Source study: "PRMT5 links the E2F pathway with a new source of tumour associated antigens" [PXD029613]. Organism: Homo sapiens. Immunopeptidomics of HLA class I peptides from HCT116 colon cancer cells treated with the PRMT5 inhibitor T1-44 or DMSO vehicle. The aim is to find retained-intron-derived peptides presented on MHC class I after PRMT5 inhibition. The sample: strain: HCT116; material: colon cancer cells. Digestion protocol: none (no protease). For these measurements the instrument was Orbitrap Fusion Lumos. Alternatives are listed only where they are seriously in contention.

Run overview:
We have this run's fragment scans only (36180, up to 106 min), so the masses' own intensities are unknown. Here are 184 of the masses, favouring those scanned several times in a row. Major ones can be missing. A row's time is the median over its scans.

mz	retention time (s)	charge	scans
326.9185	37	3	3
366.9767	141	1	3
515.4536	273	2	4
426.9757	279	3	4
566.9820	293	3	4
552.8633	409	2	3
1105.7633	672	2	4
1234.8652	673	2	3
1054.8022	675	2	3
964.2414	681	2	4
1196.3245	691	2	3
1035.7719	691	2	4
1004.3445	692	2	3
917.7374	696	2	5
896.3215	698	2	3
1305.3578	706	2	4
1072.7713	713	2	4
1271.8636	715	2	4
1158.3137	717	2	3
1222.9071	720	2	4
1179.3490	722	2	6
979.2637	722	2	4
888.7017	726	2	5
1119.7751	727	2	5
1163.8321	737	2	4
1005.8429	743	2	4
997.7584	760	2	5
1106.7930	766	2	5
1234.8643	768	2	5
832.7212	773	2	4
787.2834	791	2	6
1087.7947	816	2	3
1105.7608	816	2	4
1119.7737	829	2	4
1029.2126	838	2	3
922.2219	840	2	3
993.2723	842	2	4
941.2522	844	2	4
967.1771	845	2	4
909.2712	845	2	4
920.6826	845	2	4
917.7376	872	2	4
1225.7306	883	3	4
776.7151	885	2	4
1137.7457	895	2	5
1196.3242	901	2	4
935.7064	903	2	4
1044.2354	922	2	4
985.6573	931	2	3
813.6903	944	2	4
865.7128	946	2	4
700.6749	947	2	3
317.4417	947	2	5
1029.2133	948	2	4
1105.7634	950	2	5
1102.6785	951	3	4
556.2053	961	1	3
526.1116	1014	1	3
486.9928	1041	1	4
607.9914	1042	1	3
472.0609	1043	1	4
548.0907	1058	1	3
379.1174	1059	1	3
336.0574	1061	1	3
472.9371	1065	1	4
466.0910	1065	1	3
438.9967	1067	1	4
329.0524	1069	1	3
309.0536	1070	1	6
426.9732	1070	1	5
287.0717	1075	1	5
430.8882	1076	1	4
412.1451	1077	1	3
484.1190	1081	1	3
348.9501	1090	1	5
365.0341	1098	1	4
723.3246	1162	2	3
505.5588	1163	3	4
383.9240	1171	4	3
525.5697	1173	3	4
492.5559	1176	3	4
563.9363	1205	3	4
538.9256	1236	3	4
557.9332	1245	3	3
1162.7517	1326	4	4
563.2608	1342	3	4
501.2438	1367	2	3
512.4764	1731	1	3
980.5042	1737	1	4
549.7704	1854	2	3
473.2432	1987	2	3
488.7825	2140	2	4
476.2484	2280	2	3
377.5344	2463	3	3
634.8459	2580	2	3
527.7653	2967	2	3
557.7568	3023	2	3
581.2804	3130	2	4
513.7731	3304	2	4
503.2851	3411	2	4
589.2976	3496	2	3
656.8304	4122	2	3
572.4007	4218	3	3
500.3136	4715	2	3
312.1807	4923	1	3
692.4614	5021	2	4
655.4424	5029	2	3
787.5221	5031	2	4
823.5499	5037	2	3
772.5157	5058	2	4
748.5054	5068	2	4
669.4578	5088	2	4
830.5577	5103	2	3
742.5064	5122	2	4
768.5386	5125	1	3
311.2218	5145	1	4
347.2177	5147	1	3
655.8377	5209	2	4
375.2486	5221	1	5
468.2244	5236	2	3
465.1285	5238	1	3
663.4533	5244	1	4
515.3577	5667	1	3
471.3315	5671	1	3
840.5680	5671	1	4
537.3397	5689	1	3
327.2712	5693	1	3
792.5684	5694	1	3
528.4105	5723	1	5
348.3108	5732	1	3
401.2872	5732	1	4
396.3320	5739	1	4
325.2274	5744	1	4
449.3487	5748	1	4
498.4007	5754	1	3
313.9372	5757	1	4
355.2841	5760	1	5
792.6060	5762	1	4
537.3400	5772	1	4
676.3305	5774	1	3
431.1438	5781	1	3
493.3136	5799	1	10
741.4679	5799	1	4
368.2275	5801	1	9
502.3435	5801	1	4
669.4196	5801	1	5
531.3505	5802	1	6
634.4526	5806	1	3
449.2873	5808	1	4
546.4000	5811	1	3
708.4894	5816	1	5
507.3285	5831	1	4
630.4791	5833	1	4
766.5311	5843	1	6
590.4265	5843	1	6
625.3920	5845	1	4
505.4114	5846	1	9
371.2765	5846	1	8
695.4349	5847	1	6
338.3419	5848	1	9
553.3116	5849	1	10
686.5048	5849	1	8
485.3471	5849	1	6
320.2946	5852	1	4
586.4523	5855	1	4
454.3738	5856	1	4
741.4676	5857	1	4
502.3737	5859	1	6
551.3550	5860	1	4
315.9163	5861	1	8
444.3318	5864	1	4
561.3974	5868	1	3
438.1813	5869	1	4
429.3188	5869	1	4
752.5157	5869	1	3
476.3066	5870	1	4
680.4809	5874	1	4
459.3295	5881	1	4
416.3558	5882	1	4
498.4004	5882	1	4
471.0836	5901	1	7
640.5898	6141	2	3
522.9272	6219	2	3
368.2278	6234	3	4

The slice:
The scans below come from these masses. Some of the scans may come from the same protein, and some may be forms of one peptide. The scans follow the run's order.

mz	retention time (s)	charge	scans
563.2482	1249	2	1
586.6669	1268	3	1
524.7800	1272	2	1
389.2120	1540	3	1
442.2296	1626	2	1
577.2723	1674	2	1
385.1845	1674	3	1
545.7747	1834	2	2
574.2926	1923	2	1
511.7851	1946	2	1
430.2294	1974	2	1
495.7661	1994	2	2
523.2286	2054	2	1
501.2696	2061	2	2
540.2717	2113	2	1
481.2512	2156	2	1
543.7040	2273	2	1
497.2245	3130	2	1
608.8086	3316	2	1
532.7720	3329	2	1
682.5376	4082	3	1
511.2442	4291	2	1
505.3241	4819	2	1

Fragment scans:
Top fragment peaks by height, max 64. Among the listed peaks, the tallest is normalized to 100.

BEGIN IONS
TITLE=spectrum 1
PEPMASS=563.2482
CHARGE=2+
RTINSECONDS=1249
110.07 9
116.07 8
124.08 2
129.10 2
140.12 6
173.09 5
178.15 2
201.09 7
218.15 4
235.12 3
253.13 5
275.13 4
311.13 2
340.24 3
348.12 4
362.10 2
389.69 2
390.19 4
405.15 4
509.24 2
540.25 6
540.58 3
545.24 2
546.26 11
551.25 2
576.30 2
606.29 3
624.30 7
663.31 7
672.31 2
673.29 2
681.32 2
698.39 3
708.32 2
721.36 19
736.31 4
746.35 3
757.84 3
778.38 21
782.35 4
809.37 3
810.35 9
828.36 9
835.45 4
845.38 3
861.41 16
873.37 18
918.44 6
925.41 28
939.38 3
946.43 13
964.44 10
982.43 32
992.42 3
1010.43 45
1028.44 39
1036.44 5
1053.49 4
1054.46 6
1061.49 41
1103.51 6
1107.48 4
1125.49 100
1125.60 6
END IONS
Call: AEM[+15.9949]GPPHHHP (prob. 0.99)
Ions assigned:
110.07: Imm-H
116.07: y1
173.09: a2
201.09: b2
235.12: y2-18
253.13: y2
348.12: b3
389.69: y7^2
390.19: y3
405.15: b4
509.24: y4-18
606.29: int PPHHH
624.30: y5
672.31: b7-64
708.32: a7
721.36: y6
736.31: b7
778.38: y7
809.37: b8-64
845.38: a8
861.41: y8-64
873.37: b8
925.41: y8
946.43: b9-64
982.43: a9
992.42: b9-18
1010.43: b9
1036.44: y9-18
1054.46: y9
1125.49: prec

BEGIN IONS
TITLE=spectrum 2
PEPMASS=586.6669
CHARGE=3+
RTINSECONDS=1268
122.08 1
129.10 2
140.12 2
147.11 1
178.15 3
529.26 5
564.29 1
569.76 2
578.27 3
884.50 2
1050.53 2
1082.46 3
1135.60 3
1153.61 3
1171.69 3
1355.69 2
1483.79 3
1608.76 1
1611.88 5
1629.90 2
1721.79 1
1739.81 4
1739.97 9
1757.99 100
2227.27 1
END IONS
Call: KRAKEAAEQDVEKKK (prob. 0.90)
Ions assigned:
129.10: y1-18
147.11: y1
564.29: b10^2
884.50: b8
1355.69: b12
1483.79: b13
1611.88: b14
1629.90: y14
1757.99: prec

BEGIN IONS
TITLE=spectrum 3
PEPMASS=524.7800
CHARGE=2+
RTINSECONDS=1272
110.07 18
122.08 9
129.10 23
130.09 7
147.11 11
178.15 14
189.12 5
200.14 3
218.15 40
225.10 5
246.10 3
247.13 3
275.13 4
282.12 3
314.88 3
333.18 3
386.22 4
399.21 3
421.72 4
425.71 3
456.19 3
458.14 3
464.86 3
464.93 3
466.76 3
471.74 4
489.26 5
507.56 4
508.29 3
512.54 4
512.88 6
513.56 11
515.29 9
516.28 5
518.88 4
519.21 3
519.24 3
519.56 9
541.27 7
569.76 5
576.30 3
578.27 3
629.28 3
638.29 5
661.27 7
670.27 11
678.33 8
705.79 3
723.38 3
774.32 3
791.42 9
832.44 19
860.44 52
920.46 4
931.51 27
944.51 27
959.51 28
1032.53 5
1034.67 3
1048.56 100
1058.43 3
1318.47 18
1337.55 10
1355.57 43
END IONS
Call: KEIHQSHVA (prob. 0.99)
Ions assigned:
110.07: Imm-H
189.12: y2
421.72: b7-18^2
471.74: b8-17^2
508.29: b4
541.27: y5
678.33: y6
723.38: b6
791.42: y7
832.44: a7
860.44: b7
920.46: y8
931.51: a8
959.51: b8
1048.56: prec

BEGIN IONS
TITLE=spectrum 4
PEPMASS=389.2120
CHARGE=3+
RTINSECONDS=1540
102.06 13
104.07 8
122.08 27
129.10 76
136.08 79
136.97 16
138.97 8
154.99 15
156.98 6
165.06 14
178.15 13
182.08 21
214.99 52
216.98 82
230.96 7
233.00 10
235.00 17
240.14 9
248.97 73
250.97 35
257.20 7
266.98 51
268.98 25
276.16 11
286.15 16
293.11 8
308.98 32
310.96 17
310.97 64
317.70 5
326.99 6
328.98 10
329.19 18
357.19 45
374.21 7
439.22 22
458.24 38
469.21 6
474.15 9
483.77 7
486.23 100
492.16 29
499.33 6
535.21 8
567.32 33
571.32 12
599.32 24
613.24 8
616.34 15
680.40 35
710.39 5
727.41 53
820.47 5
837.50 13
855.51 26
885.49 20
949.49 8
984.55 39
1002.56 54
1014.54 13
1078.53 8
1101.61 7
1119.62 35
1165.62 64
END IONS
Call: REAELKKEY (prob. 0.99)
Ions assigned:
102.06: Imm-E
136.08: Imm-Y
182.08: y1
286.15: b2
293.11: y2-18
329.19: a3
357.19: b3
439.22: y3
458.24: a4
469.21: b4-17
483.77: b8-18^2
486.23: b4
499.33: int ELKK
567.32: y4
571.32: a5
599.32: b5
680.40: y5
710.39: b6-17
727.41: b6
837.50: b7-18
855.51: b7
984.55: b8
1165.62: prec

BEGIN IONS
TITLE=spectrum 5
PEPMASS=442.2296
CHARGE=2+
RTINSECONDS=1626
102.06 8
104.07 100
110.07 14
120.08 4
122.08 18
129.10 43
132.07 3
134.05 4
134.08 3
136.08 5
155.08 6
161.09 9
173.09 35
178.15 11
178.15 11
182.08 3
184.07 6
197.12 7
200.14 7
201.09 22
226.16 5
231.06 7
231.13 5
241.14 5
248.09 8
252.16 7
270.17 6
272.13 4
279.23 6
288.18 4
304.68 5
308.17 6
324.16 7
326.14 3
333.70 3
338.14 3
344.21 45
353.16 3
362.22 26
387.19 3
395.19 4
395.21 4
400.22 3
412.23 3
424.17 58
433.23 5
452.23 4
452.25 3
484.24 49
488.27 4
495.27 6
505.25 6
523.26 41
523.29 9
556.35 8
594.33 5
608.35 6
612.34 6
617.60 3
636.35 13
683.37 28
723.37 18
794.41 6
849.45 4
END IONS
Call: AEAKPPEAA (prob. 0.99)
Ions assigned:
102.06: Imm-E
161.09: y2
173.09: a2
201.09: b2
272.13: b3
324.16: int PPE
387.19: y4
395.19: int PPEA
400.22: b4
433.23: prec-18^2
452.25: int KPPE
484.24: y5
594.33: b6
612.34: y6
683.37: y7
723.37: b7
794.41: b8

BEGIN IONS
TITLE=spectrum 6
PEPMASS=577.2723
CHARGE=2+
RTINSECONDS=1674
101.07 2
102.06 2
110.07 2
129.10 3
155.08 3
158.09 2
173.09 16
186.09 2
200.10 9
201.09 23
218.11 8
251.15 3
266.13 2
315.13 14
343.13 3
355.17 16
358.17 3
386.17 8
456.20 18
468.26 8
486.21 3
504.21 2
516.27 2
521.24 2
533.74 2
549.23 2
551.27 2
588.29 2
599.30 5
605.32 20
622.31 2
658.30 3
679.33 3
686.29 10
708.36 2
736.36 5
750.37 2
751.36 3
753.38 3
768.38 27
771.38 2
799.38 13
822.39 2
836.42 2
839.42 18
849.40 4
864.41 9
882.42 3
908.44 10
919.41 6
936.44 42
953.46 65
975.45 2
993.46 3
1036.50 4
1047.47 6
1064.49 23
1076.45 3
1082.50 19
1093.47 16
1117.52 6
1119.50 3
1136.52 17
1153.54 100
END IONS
Call: AENAYHIHQA (prob. 0.99)
Ions assigned:
101.07: Imm-Q
102.06: Imm-E
110.07: Imm-H
158.09: int NA-28
173.09: a2
186.09: int NA
200.10: y2-18
201.09: b2
218.11: y2
251.15: int HI
266.13: int HQ
315.13: b3
355.17: y3
358.17: a4
386.17: b4
468.26: y4
486.21: int NAYH
516.27: int HIHQ
521.24: a5
549.23: b5
551.27: int YHIH
588.29: y5-17
605.32: y5
658.30: a6
686.29: b6
751.36: y6-17
768.38: y6
771.38: a7
799.38: b7
822.39: y7-17
839.42: y7
908.44: a8
919.41: b8-17
936.44: b8
953.46: y8
1036.50: a9
1047.47: b9-17
1064.49: b9
1082.50: y9
1153.54: prec

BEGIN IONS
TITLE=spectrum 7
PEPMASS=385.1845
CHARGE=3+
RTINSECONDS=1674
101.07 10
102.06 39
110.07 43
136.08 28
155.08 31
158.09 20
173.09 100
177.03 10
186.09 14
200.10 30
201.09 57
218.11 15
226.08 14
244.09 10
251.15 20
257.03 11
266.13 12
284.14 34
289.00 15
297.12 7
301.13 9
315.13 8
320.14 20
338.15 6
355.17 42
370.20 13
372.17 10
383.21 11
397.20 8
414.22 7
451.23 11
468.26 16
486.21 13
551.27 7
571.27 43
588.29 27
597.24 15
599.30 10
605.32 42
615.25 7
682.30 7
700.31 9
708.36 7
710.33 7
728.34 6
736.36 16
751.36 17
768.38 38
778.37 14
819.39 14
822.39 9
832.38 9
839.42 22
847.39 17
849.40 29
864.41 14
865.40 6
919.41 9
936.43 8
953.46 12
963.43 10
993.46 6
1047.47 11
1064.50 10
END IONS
Same neutral mass as scan 6, in a different charge state and at about the same time. The peaks in common include that scan's b9, y2, y3, y4, y5, y6, y7 and y8.
Call: AENAYHIHQA (prob. 0.99)
Ions assigned:
101.07: Imm-Q
102.06: Imm-E
110.07: Imm-H
136.08: Imm-Y
158.09: int NA-28
173.09: a2
186.09: int NA
200.10: y2-18
201.09: b2
218.11: y2
226.08: int EN-18
244.09: int EN
251.15: int HI
266.13: int HQ
297.12: b3-18
301.13: int YH
315.13: b3
338.15: y3-17
355.17: y3
372.17: int AYH
414.22: int YHI
451.23: y4-17
468.26: y4
486.21: int NAYH
551.27: int YHIH
588.29: y5-17
605.32: y5
751.36: y6-17
768.38: y6
822.39: y7-17
839.42: y7
919.41: b8-17
936.43: b8
953.46: y8
1047.47: b9-17
1064.50: b9

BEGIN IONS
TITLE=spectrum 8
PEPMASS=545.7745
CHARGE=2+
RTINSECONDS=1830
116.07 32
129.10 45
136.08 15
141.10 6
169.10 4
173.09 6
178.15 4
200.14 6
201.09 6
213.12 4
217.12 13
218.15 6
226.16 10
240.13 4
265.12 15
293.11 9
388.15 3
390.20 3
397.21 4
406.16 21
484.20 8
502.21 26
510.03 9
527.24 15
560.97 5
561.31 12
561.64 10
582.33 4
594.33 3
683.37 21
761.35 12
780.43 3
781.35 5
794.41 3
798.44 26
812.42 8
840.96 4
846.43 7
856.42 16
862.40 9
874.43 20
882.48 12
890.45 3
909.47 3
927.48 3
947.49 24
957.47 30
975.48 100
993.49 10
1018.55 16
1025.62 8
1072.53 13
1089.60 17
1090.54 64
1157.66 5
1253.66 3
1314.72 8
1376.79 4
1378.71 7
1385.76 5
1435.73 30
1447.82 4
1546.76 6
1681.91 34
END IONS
Call: KEPNLTYEP (prob. 0.98)
Ions assigned:
116.07: y1
136.08: Imm-Y
240.13: b2-18
582.33: b5
683.37: b6
846.43: b7
947.49: a8
957.47: b8-18
975.48: b8
1090.54: prec

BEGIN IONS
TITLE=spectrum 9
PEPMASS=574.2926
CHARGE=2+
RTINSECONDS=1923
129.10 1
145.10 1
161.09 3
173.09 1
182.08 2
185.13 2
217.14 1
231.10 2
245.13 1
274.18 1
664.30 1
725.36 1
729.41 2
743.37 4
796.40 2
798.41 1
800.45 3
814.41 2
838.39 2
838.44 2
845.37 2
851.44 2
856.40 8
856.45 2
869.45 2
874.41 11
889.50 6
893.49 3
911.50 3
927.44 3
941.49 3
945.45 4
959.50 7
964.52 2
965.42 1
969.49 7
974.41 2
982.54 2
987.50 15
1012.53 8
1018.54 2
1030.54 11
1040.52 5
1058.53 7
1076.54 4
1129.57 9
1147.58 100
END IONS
Call: EEAREKMLAA (prob. 0.99)
Ions assigned:
161.09: y2
231.10: a2
274.18: y3
725.36: b6-18
743.37: b6
800.45: y7-18
856.40: b7-18
874.41: b7
889.50: y8
959.50: a8
969.49: b8-18
987.50: b8
1018.54: y9
1030.54: a9
1040.52: b9-18
1058.53: b9
1147.58: prec

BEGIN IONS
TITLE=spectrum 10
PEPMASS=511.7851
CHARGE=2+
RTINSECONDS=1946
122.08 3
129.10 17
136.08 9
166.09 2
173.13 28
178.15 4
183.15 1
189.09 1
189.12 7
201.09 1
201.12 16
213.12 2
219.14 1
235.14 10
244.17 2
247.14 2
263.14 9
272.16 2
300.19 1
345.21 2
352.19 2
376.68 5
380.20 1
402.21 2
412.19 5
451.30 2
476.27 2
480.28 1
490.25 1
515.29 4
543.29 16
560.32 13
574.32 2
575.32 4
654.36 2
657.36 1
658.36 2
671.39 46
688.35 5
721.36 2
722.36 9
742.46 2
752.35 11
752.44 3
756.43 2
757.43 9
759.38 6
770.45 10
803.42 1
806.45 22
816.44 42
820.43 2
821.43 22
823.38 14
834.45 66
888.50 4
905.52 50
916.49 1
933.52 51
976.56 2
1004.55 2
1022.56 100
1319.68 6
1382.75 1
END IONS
Call: RESGLKYVA (prob. 0.98)
Ions assigned:
136.08: Imm-Y
189.12: y2
352.19: y3
412.19: b4-18
480.28: y4
515.29: a5
543.29: b5
654.36: b6-17
671.39: b6
806.45: a7
816.44: b7-18
834.45: b7
905.52: a8
916.49: b8-17
933.52: b8
1022.56: prec

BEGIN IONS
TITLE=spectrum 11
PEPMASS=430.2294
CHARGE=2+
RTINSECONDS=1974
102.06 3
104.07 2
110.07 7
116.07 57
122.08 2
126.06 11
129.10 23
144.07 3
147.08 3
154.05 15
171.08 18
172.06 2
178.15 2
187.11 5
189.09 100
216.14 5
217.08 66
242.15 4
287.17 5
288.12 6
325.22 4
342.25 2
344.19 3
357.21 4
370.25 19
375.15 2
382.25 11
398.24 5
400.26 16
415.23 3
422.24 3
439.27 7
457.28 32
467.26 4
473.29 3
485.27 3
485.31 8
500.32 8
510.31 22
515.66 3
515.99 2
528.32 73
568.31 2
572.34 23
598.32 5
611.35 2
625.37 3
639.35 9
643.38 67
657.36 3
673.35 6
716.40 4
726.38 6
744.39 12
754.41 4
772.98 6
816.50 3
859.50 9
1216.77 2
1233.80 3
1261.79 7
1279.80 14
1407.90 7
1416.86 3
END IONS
Call: SEASKLGAP (prob. 0.99)
Ions assigned:
102.06: Imm-E
116.07: y1
187.11: y2
189.09: a2
216.14: int SK
217.08: b2
242.15: int LGA
287.17: int ASK
288.12: b3
357.21: y4
370.25: int KLGA
375.15: b4
400.26: int ASKL
485.31: y5
572.34: y6
598.32: b6-18
625.37: y7-18
643.38: y7
673.35: b7
716.40: a8
726.38: b8-18
744.39: b8
754.41: y8-18

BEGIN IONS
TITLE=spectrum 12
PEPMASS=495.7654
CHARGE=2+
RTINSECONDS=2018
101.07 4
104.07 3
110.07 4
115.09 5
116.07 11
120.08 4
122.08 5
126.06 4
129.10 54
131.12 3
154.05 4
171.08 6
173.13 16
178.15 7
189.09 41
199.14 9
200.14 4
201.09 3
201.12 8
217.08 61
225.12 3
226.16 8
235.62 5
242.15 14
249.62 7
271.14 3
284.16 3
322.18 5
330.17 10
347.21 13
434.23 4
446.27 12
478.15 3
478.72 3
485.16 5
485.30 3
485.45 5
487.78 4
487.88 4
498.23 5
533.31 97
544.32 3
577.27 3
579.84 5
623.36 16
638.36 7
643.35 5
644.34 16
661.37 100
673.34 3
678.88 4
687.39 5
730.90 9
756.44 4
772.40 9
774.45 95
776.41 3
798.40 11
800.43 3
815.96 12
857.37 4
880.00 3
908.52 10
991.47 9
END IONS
Call: SELQSVRTA (prob. 0.99)
Ions assigned:
101.07: Imm-Q
189.09: a2
217.08: b2
242.15: int LQ
322.18: y6-18^2
330.17: b3
347.21: y3
446.27: y4
533.31: y5
643.35: y6-18
644.34: y6-17
661.37: y6
756.44: y7-18
774.45: y7
800.43: b7

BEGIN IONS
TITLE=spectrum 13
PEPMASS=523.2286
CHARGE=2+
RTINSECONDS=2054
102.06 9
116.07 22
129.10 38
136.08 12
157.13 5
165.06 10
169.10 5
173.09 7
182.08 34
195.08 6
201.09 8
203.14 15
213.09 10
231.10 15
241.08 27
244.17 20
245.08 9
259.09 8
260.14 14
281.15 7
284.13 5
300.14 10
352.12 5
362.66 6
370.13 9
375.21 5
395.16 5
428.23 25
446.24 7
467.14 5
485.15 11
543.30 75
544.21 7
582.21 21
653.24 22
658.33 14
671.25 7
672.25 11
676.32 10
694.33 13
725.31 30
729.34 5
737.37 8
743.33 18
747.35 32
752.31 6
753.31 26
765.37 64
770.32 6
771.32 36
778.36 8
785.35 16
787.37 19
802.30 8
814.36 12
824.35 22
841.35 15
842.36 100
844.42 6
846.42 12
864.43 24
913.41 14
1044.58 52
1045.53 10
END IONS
Call: EEEDPAMKP (prob. 0.99)
Ions assigned:
102.06: a1
116.07: y1
231.10: a2
241.08: b2-18
244.17: y2
259.09: b2
284.13: int DPA
300.14: int PAM
370.13: b3-18
375.21: y3
428.23: y4-18
446.24: y4
485.15: b4-18
543.30: y5
582.21: b5-18
653.24: b6-18
658.33: y6
671.25: b6
787.37: y7
802.30: b7

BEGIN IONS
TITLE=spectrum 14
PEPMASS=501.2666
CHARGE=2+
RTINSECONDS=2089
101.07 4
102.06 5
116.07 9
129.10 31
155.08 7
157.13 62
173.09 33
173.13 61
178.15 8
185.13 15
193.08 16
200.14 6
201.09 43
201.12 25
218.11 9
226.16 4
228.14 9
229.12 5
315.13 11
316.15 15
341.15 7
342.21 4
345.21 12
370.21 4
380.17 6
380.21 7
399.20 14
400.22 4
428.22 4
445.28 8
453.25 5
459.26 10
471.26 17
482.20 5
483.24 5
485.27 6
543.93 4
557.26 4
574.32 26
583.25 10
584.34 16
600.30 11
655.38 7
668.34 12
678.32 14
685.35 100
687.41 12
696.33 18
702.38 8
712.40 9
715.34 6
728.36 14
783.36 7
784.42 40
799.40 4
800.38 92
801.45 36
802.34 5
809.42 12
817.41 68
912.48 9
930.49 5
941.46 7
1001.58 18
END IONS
Call: AENLEKVQA (prob. 0.99)
Ions assigned:
101.07: Imm-Q
102.06: Imm-E
173.09: a2
201.09: b2
218.11: y2
315.13: b3
400.22: a4
428.22: b4
445.28: y4
485.27: int NLEK
557.26: b5
574.32: y5
685.35: b6
687.41: y6
784.42: b7
801.45: y7
912.48: b8
930.49: y8

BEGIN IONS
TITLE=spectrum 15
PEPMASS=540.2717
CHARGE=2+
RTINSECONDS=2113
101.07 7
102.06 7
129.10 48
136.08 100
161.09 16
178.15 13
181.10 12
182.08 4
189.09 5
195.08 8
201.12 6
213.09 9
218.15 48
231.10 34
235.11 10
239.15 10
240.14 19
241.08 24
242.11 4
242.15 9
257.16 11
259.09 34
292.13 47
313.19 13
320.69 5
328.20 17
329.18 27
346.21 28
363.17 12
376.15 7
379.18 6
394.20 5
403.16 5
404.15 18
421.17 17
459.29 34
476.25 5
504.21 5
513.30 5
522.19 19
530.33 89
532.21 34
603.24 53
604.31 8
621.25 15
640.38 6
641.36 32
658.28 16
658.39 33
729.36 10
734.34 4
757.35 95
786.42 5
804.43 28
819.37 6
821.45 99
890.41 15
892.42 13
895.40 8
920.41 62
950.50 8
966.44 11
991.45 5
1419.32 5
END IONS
Call: EEYQAIQKA (prob. 0.99)
Ions assigned:
101.07: Imm-Q
102.06: a1
136.08: Imm-Y
201.12: y2-17
218.15: y2
231.10: a2
241.08: b2-18
242.15: int IQ
257.16: int QK
259.09: b2
292.13: int YQ
313.19: int QAI
328.20: y3-18
329.18: y3-17
346.21: y3
363.17: int YQA
403.16: int EYQ-18
404.15: b3-18
421.17: int EYQ
459.29: y4
476.25: int YQAI
513.30: y5-17
530.33: y5
532.21: b4-18
603.24: b5-18
621.25: b5
641.36: y6-17
658.39: y6
734.34: b6
804.43: y7-17
821.45: y7
950.50: y8

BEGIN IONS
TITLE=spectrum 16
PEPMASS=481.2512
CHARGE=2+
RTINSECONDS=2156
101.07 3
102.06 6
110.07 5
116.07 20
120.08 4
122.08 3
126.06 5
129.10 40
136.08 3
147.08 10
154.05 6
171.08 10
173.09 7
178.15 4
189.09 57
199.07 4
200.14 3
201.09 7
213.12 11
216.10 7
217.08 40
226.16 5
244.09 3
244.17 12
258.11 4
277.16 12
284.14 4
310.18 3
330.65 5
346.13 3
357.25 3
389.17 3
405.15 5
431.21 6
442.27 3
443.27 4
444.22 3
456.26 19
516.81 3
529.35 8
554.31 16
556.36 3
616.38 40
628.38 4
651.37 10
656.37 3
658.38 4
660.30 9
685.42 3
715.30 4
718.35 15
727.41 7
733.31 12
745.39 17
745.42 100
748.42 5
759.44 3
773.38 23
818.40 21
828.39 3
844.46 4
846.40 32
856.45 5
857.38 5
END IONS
Call: SEESARLVA (prob. 0.99)
Ions assigned:
102.06: Imm-E
189.09: a2
199.07: b2-18
217.08: b2
330.65: b6^2
346.13: b3
444.22: int ESAR
529.35: y5
616.38: y6
660.30: b6
727.41: y7-18
745.39: a7
745.42: y7
773.38: b7
856.45: y8-18

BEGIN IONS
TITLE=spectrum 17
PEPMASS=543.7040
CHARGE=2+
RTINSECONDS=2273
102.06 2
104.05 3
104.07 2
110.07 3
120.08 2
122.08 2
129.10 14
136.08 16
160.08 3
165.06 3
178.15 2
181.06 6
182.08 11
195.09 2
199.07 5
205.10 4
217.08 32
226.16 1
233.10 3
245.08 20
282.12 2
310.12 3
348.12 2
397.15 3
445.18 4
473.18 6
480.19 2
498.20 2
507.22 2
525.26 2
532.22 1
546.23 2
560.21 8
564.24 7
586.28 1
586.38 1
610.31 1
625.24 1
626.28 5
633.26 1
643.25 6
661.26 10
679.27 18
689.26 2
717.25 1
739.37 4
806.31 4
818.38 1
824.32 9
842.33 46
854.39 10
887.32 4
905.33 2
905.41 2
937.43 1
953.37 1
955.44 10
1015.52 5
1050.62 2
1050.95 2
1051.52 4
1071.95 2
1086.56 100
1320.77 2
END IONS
Call: DEYDGHSTY (prob. 0.99)
Ions assigned:
102.06: Imm-E
110.07: Imm-H
136.08: Imm-Y
182.08: y1
195.09: int GH
217.08: a2
245.08: b2
282.12: int GHS
310.12: int DGH
397.15: int DGHS
473.18: int YDGH
507.22: y4
546.23: y5-18
564.24: y5
661.26: y6-18
679.27: y6
689.26: a6
717.25: b6
824.32: y7-18
842.33: y7
887.32: b8-18
905.33: b8
953.37: y8-18
Probably mixed in: MTDIKNDSY, charge 2, m/z 543.74; its peaks: b2 233.10, b3 348.12, y5 626.28, y6 739.37, b7 818.38, y7 854.39, b8 905.41, y8 955.44

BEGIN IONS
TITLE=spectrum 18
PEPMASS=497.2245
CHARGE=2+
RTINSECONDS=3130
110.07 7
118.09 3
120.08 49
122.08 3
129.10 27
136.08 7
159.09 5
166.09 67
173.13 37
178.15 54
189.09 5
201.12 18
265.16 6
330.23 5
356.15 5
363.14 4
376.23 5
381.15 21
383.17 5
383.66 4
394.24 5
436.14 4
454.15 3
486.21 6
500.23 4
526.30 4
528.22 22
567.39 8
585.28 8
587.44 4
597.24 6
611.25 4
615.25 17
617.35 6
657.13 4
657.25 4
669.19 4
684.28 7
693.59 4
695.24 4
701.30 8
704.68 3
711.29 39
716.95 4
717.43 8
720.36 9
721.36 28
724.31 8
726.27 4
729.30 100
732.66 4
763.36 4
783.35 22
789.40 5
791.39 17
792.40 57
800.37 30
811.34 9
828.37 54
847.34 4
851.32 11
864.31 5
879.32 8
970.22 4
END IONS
Call: NEHFSNVF (prob. 0.98)
Ions assigned:
110.07: Imm-H
120.08: Imm-F
166.09: y1
265.16: y2
356.15: b6-18^2
363.14: b3-18
381.15: b3
486.21: int HFSN
500.23: a4
528.22: b4
597.24: b5-18
615.25: b5
701.30: a6
711.29: b6-18
729.30: b6
800.37: a7
811.34: b7-17
828.37: b7

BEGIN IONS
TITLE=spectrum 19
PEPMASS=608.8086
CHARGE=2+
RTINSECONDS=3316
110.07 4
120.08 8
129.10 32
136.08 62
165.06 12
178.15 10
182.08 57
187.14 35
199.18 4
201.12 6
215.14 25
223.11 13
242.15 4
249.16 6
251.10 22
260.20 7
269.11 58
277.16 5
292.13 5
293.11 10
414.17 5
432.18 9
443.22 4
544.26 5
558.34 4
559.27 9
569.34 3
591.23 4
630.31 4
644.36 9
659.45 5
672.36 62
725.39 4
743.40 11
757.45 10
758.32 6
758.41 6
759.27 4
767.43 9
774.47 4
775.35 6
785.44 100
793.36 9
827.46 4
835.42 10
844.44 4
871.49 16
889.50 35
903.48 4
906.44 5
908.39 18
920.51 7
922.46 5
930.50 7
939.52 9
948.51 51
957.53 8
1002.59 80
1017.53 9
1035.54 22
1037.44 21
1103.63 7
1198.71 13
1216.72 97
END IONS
Call: KTEEAIIYSY (prob. 0.99)
Ions assigned:
136.08: Imm-Y
182.08: y1
249.16: int IY-28
251.10: y2-18
269.11: y2
277.16: int IY
414.17: y3-18
432.18: y3
443.22: int EEAI
559.27: b5
644.36: a6
672.36: b6
757.45: a7
767.43: b7-18
785.44: b7
920.51: a8
930.50: b8-18
948.51: b8
1017.53: b9-18
1035.54: b9

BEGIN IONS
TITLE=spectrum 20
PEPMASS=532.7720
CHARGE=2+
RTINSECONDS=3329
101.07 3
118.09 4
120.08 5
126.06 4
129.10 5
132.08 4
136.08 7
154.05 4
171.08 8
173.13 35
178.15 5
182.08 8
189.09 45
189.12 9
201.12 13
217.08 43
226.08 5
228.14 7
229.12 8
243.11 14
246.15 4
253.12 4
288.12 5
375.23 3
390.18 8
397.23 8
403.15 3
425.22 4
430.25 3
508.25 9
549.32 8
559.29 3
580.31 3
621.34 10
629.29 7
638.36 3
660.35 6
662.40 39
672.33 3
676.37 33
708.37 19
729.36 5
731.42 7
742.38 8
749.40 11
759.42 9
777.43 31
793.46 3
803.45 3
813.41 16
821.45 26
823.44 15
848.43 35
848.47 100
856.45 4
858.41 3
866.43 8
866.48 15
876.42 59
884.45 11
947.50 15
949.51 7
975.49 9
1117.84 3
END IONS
Call: SEADIRGFVA (prob. 0.99)
Ions assigned:
120.08: Imm-F
189.09: a2
189.12: y2
201.12: int DI-28
217.08: b2
229.12: int DI
288.12: b3
403.15: b4
549.32: y5
662.40: y6
672.33: b6
729.36: b7
759.42: y7-18
777.43: y7
848.43: a8
848.47: y8
858.41: b8-18
876.42: b8
947.50: a9
975.49: b9
Probably mixed in: NQFPGFKEV, charge 2, m/z 533.27; its peaks: y1 118.09, b2 243.11, y3 375.23, b3 390.18, y6 676.37, y7 823.44

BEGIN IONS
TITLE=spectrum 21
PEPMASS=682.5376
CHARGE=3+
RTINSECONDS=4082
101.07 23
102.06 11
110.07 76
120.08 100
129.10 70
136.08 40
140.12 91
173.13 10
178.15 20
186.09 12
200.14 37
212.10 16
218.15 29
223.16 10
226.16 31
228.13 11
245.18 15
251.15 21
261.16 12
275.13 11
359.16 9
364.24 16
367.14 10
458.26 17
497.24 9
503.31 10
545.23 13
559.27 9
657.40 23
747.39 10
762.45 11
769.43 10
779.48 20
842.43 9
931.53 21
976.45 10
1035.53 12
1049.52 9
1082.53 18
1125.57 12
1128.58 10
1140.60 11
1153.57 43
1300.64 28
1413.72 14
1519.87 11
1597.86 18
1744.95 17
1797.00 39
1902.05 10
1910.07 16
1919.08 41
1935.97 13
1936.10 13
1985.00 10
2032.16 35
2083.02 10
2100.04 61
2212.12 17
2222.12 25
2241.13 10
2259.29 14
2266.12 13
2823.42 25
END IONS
Call: none found

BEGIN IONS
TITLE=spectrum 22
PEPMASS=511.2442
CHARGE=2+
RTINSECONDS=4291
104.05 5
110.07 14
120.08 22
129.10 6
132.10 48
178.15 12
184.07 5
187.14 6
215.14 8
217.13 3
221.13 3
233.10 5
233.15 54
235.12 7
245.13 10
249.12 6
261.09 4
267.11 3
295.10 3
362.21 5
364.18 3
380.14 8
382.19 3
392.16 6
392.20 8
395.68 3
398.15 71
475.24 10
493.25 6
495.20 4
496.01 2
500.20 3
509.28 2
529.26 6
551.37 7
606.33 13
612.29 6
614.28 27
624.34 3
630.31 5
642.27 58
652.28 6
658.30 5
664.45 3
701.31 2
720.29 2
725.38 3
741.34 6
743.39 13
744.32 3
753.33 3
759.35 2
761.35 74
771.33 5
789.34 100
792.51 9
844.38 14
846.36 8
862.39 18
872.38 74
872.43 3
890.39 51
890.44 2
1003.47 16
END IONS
Call: MEHPFFTL (prob. 0.99)
Ions assigned:
104.05: Imm-M
110.07: Imm-H
120.08: Imm-F
132.10: y1
215.14: y2-18
217.13: int PF-28
221.13: int FT-28
233.10: a2
233.15: y2
235.12: int HP
245.13: int PF
249.12: int FT
261.09: b2
267.11: int EH
362.21: y3-18
380.14: b3-18
382.19: int HPF
392.20: int PFF
398.15: b3
493.25: int PFFT
495.20: b4
509.28: y4-18
529.26: int HPFF
606.33: y5-18
614.28: a5
624.34: y5
642.27: b5
743.39: y6-18
761.35: a6
771.33: b6-18
789.34: b6
862.39: a7
872.38: b7-18
872.43: y7-18
890.39: b7
890.44: y7

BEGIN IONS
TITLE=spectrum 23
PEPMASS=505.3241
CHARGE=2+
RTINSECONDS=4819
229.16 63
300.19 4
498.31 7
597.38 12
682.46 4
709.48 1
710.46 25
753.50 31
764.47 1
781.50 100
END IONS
Call: VELRVLALP (prob. 0.80)
Ions assigned:
229.16: y2
300.19: y3
498.31: b4
597.38: b5
682.46: a6
710.46: b6
753.50: a7
764.47: b7-17
781.50: b7

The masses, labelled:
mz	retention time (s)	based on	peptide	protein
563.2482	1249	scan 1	AEM[+15.9949]GPPHHHP	CHERP
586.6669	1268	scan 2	KRAKEAAEQDVEKKK	RPL13
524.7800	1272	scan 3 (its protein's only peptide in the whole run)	KEIHQSHVA	SPEF2 (rests on one peptide)
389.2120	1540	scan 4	REAELKKEY	SPAG9
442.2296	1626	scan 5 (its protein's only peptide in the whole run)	AEAKPPEAA	ARHGEF17 (rests on one peptide)
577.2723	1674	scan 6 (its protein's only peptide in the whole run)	AENAYHIHQA	INO80 (rests on one peptide)
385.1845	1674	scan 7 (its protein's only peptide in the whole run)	AENAYHIHQA	INO80 (rests on one peptide)
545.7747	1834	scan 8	KEPNLTYEP	TJP1
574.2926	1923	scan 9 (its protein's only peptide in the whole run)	EEAREKMLAA	SLC7A5 (rests on one peptide)
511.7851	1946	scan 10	RESGLKYVA	BLVRB
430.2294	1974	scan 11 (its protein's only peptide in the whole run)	SEASKLGAP	HEXIM1 (rests on one peptide)
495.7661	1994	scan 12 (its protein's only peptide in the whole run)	SELQSVRTA	DAG1 (rests on one peptide)
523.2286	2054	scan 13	EEEDPAMKP	TJP1
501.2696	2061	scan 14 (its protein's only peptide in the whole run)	AENLEKVQA	BECN1 (rests on one peptide)
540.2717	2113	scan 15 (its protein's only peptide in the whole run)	EEYQAIQKA	RAD52 (rests on one peptide)
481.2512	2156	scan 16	SEESARLVA	HEATR5B
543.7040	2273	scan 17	DEYDGHSTY	BLVRB
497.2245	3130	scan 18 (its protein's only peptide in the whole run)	NEHFSNVF	VPS33B (rests on one peptide)
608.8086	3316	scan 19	KTEEAIIYSY	SPTLC1
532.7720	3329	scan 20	SEADIRGFVA	TYMP
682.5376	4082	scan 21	unlabelled	-
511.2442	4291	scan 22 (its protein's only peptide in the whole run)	MEHPFFTL	MAP2K3 (rests on one peptide)
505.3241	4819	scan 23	VELRVLALP (uncertain)	-

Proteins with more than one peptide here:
- Scans 8 and 13: 2 peptides of Tight junction protein 1 (TJP1, Q07157). These scans cover residues 1033-1041 and 1253-1261 of its 1748 residues.
- Scans 10 and 17: 2 peptides of Flavin reductase (NADPH) (BLVRB, P30043). These scans cover residues 140-148 and 192-200 of its 206 residues.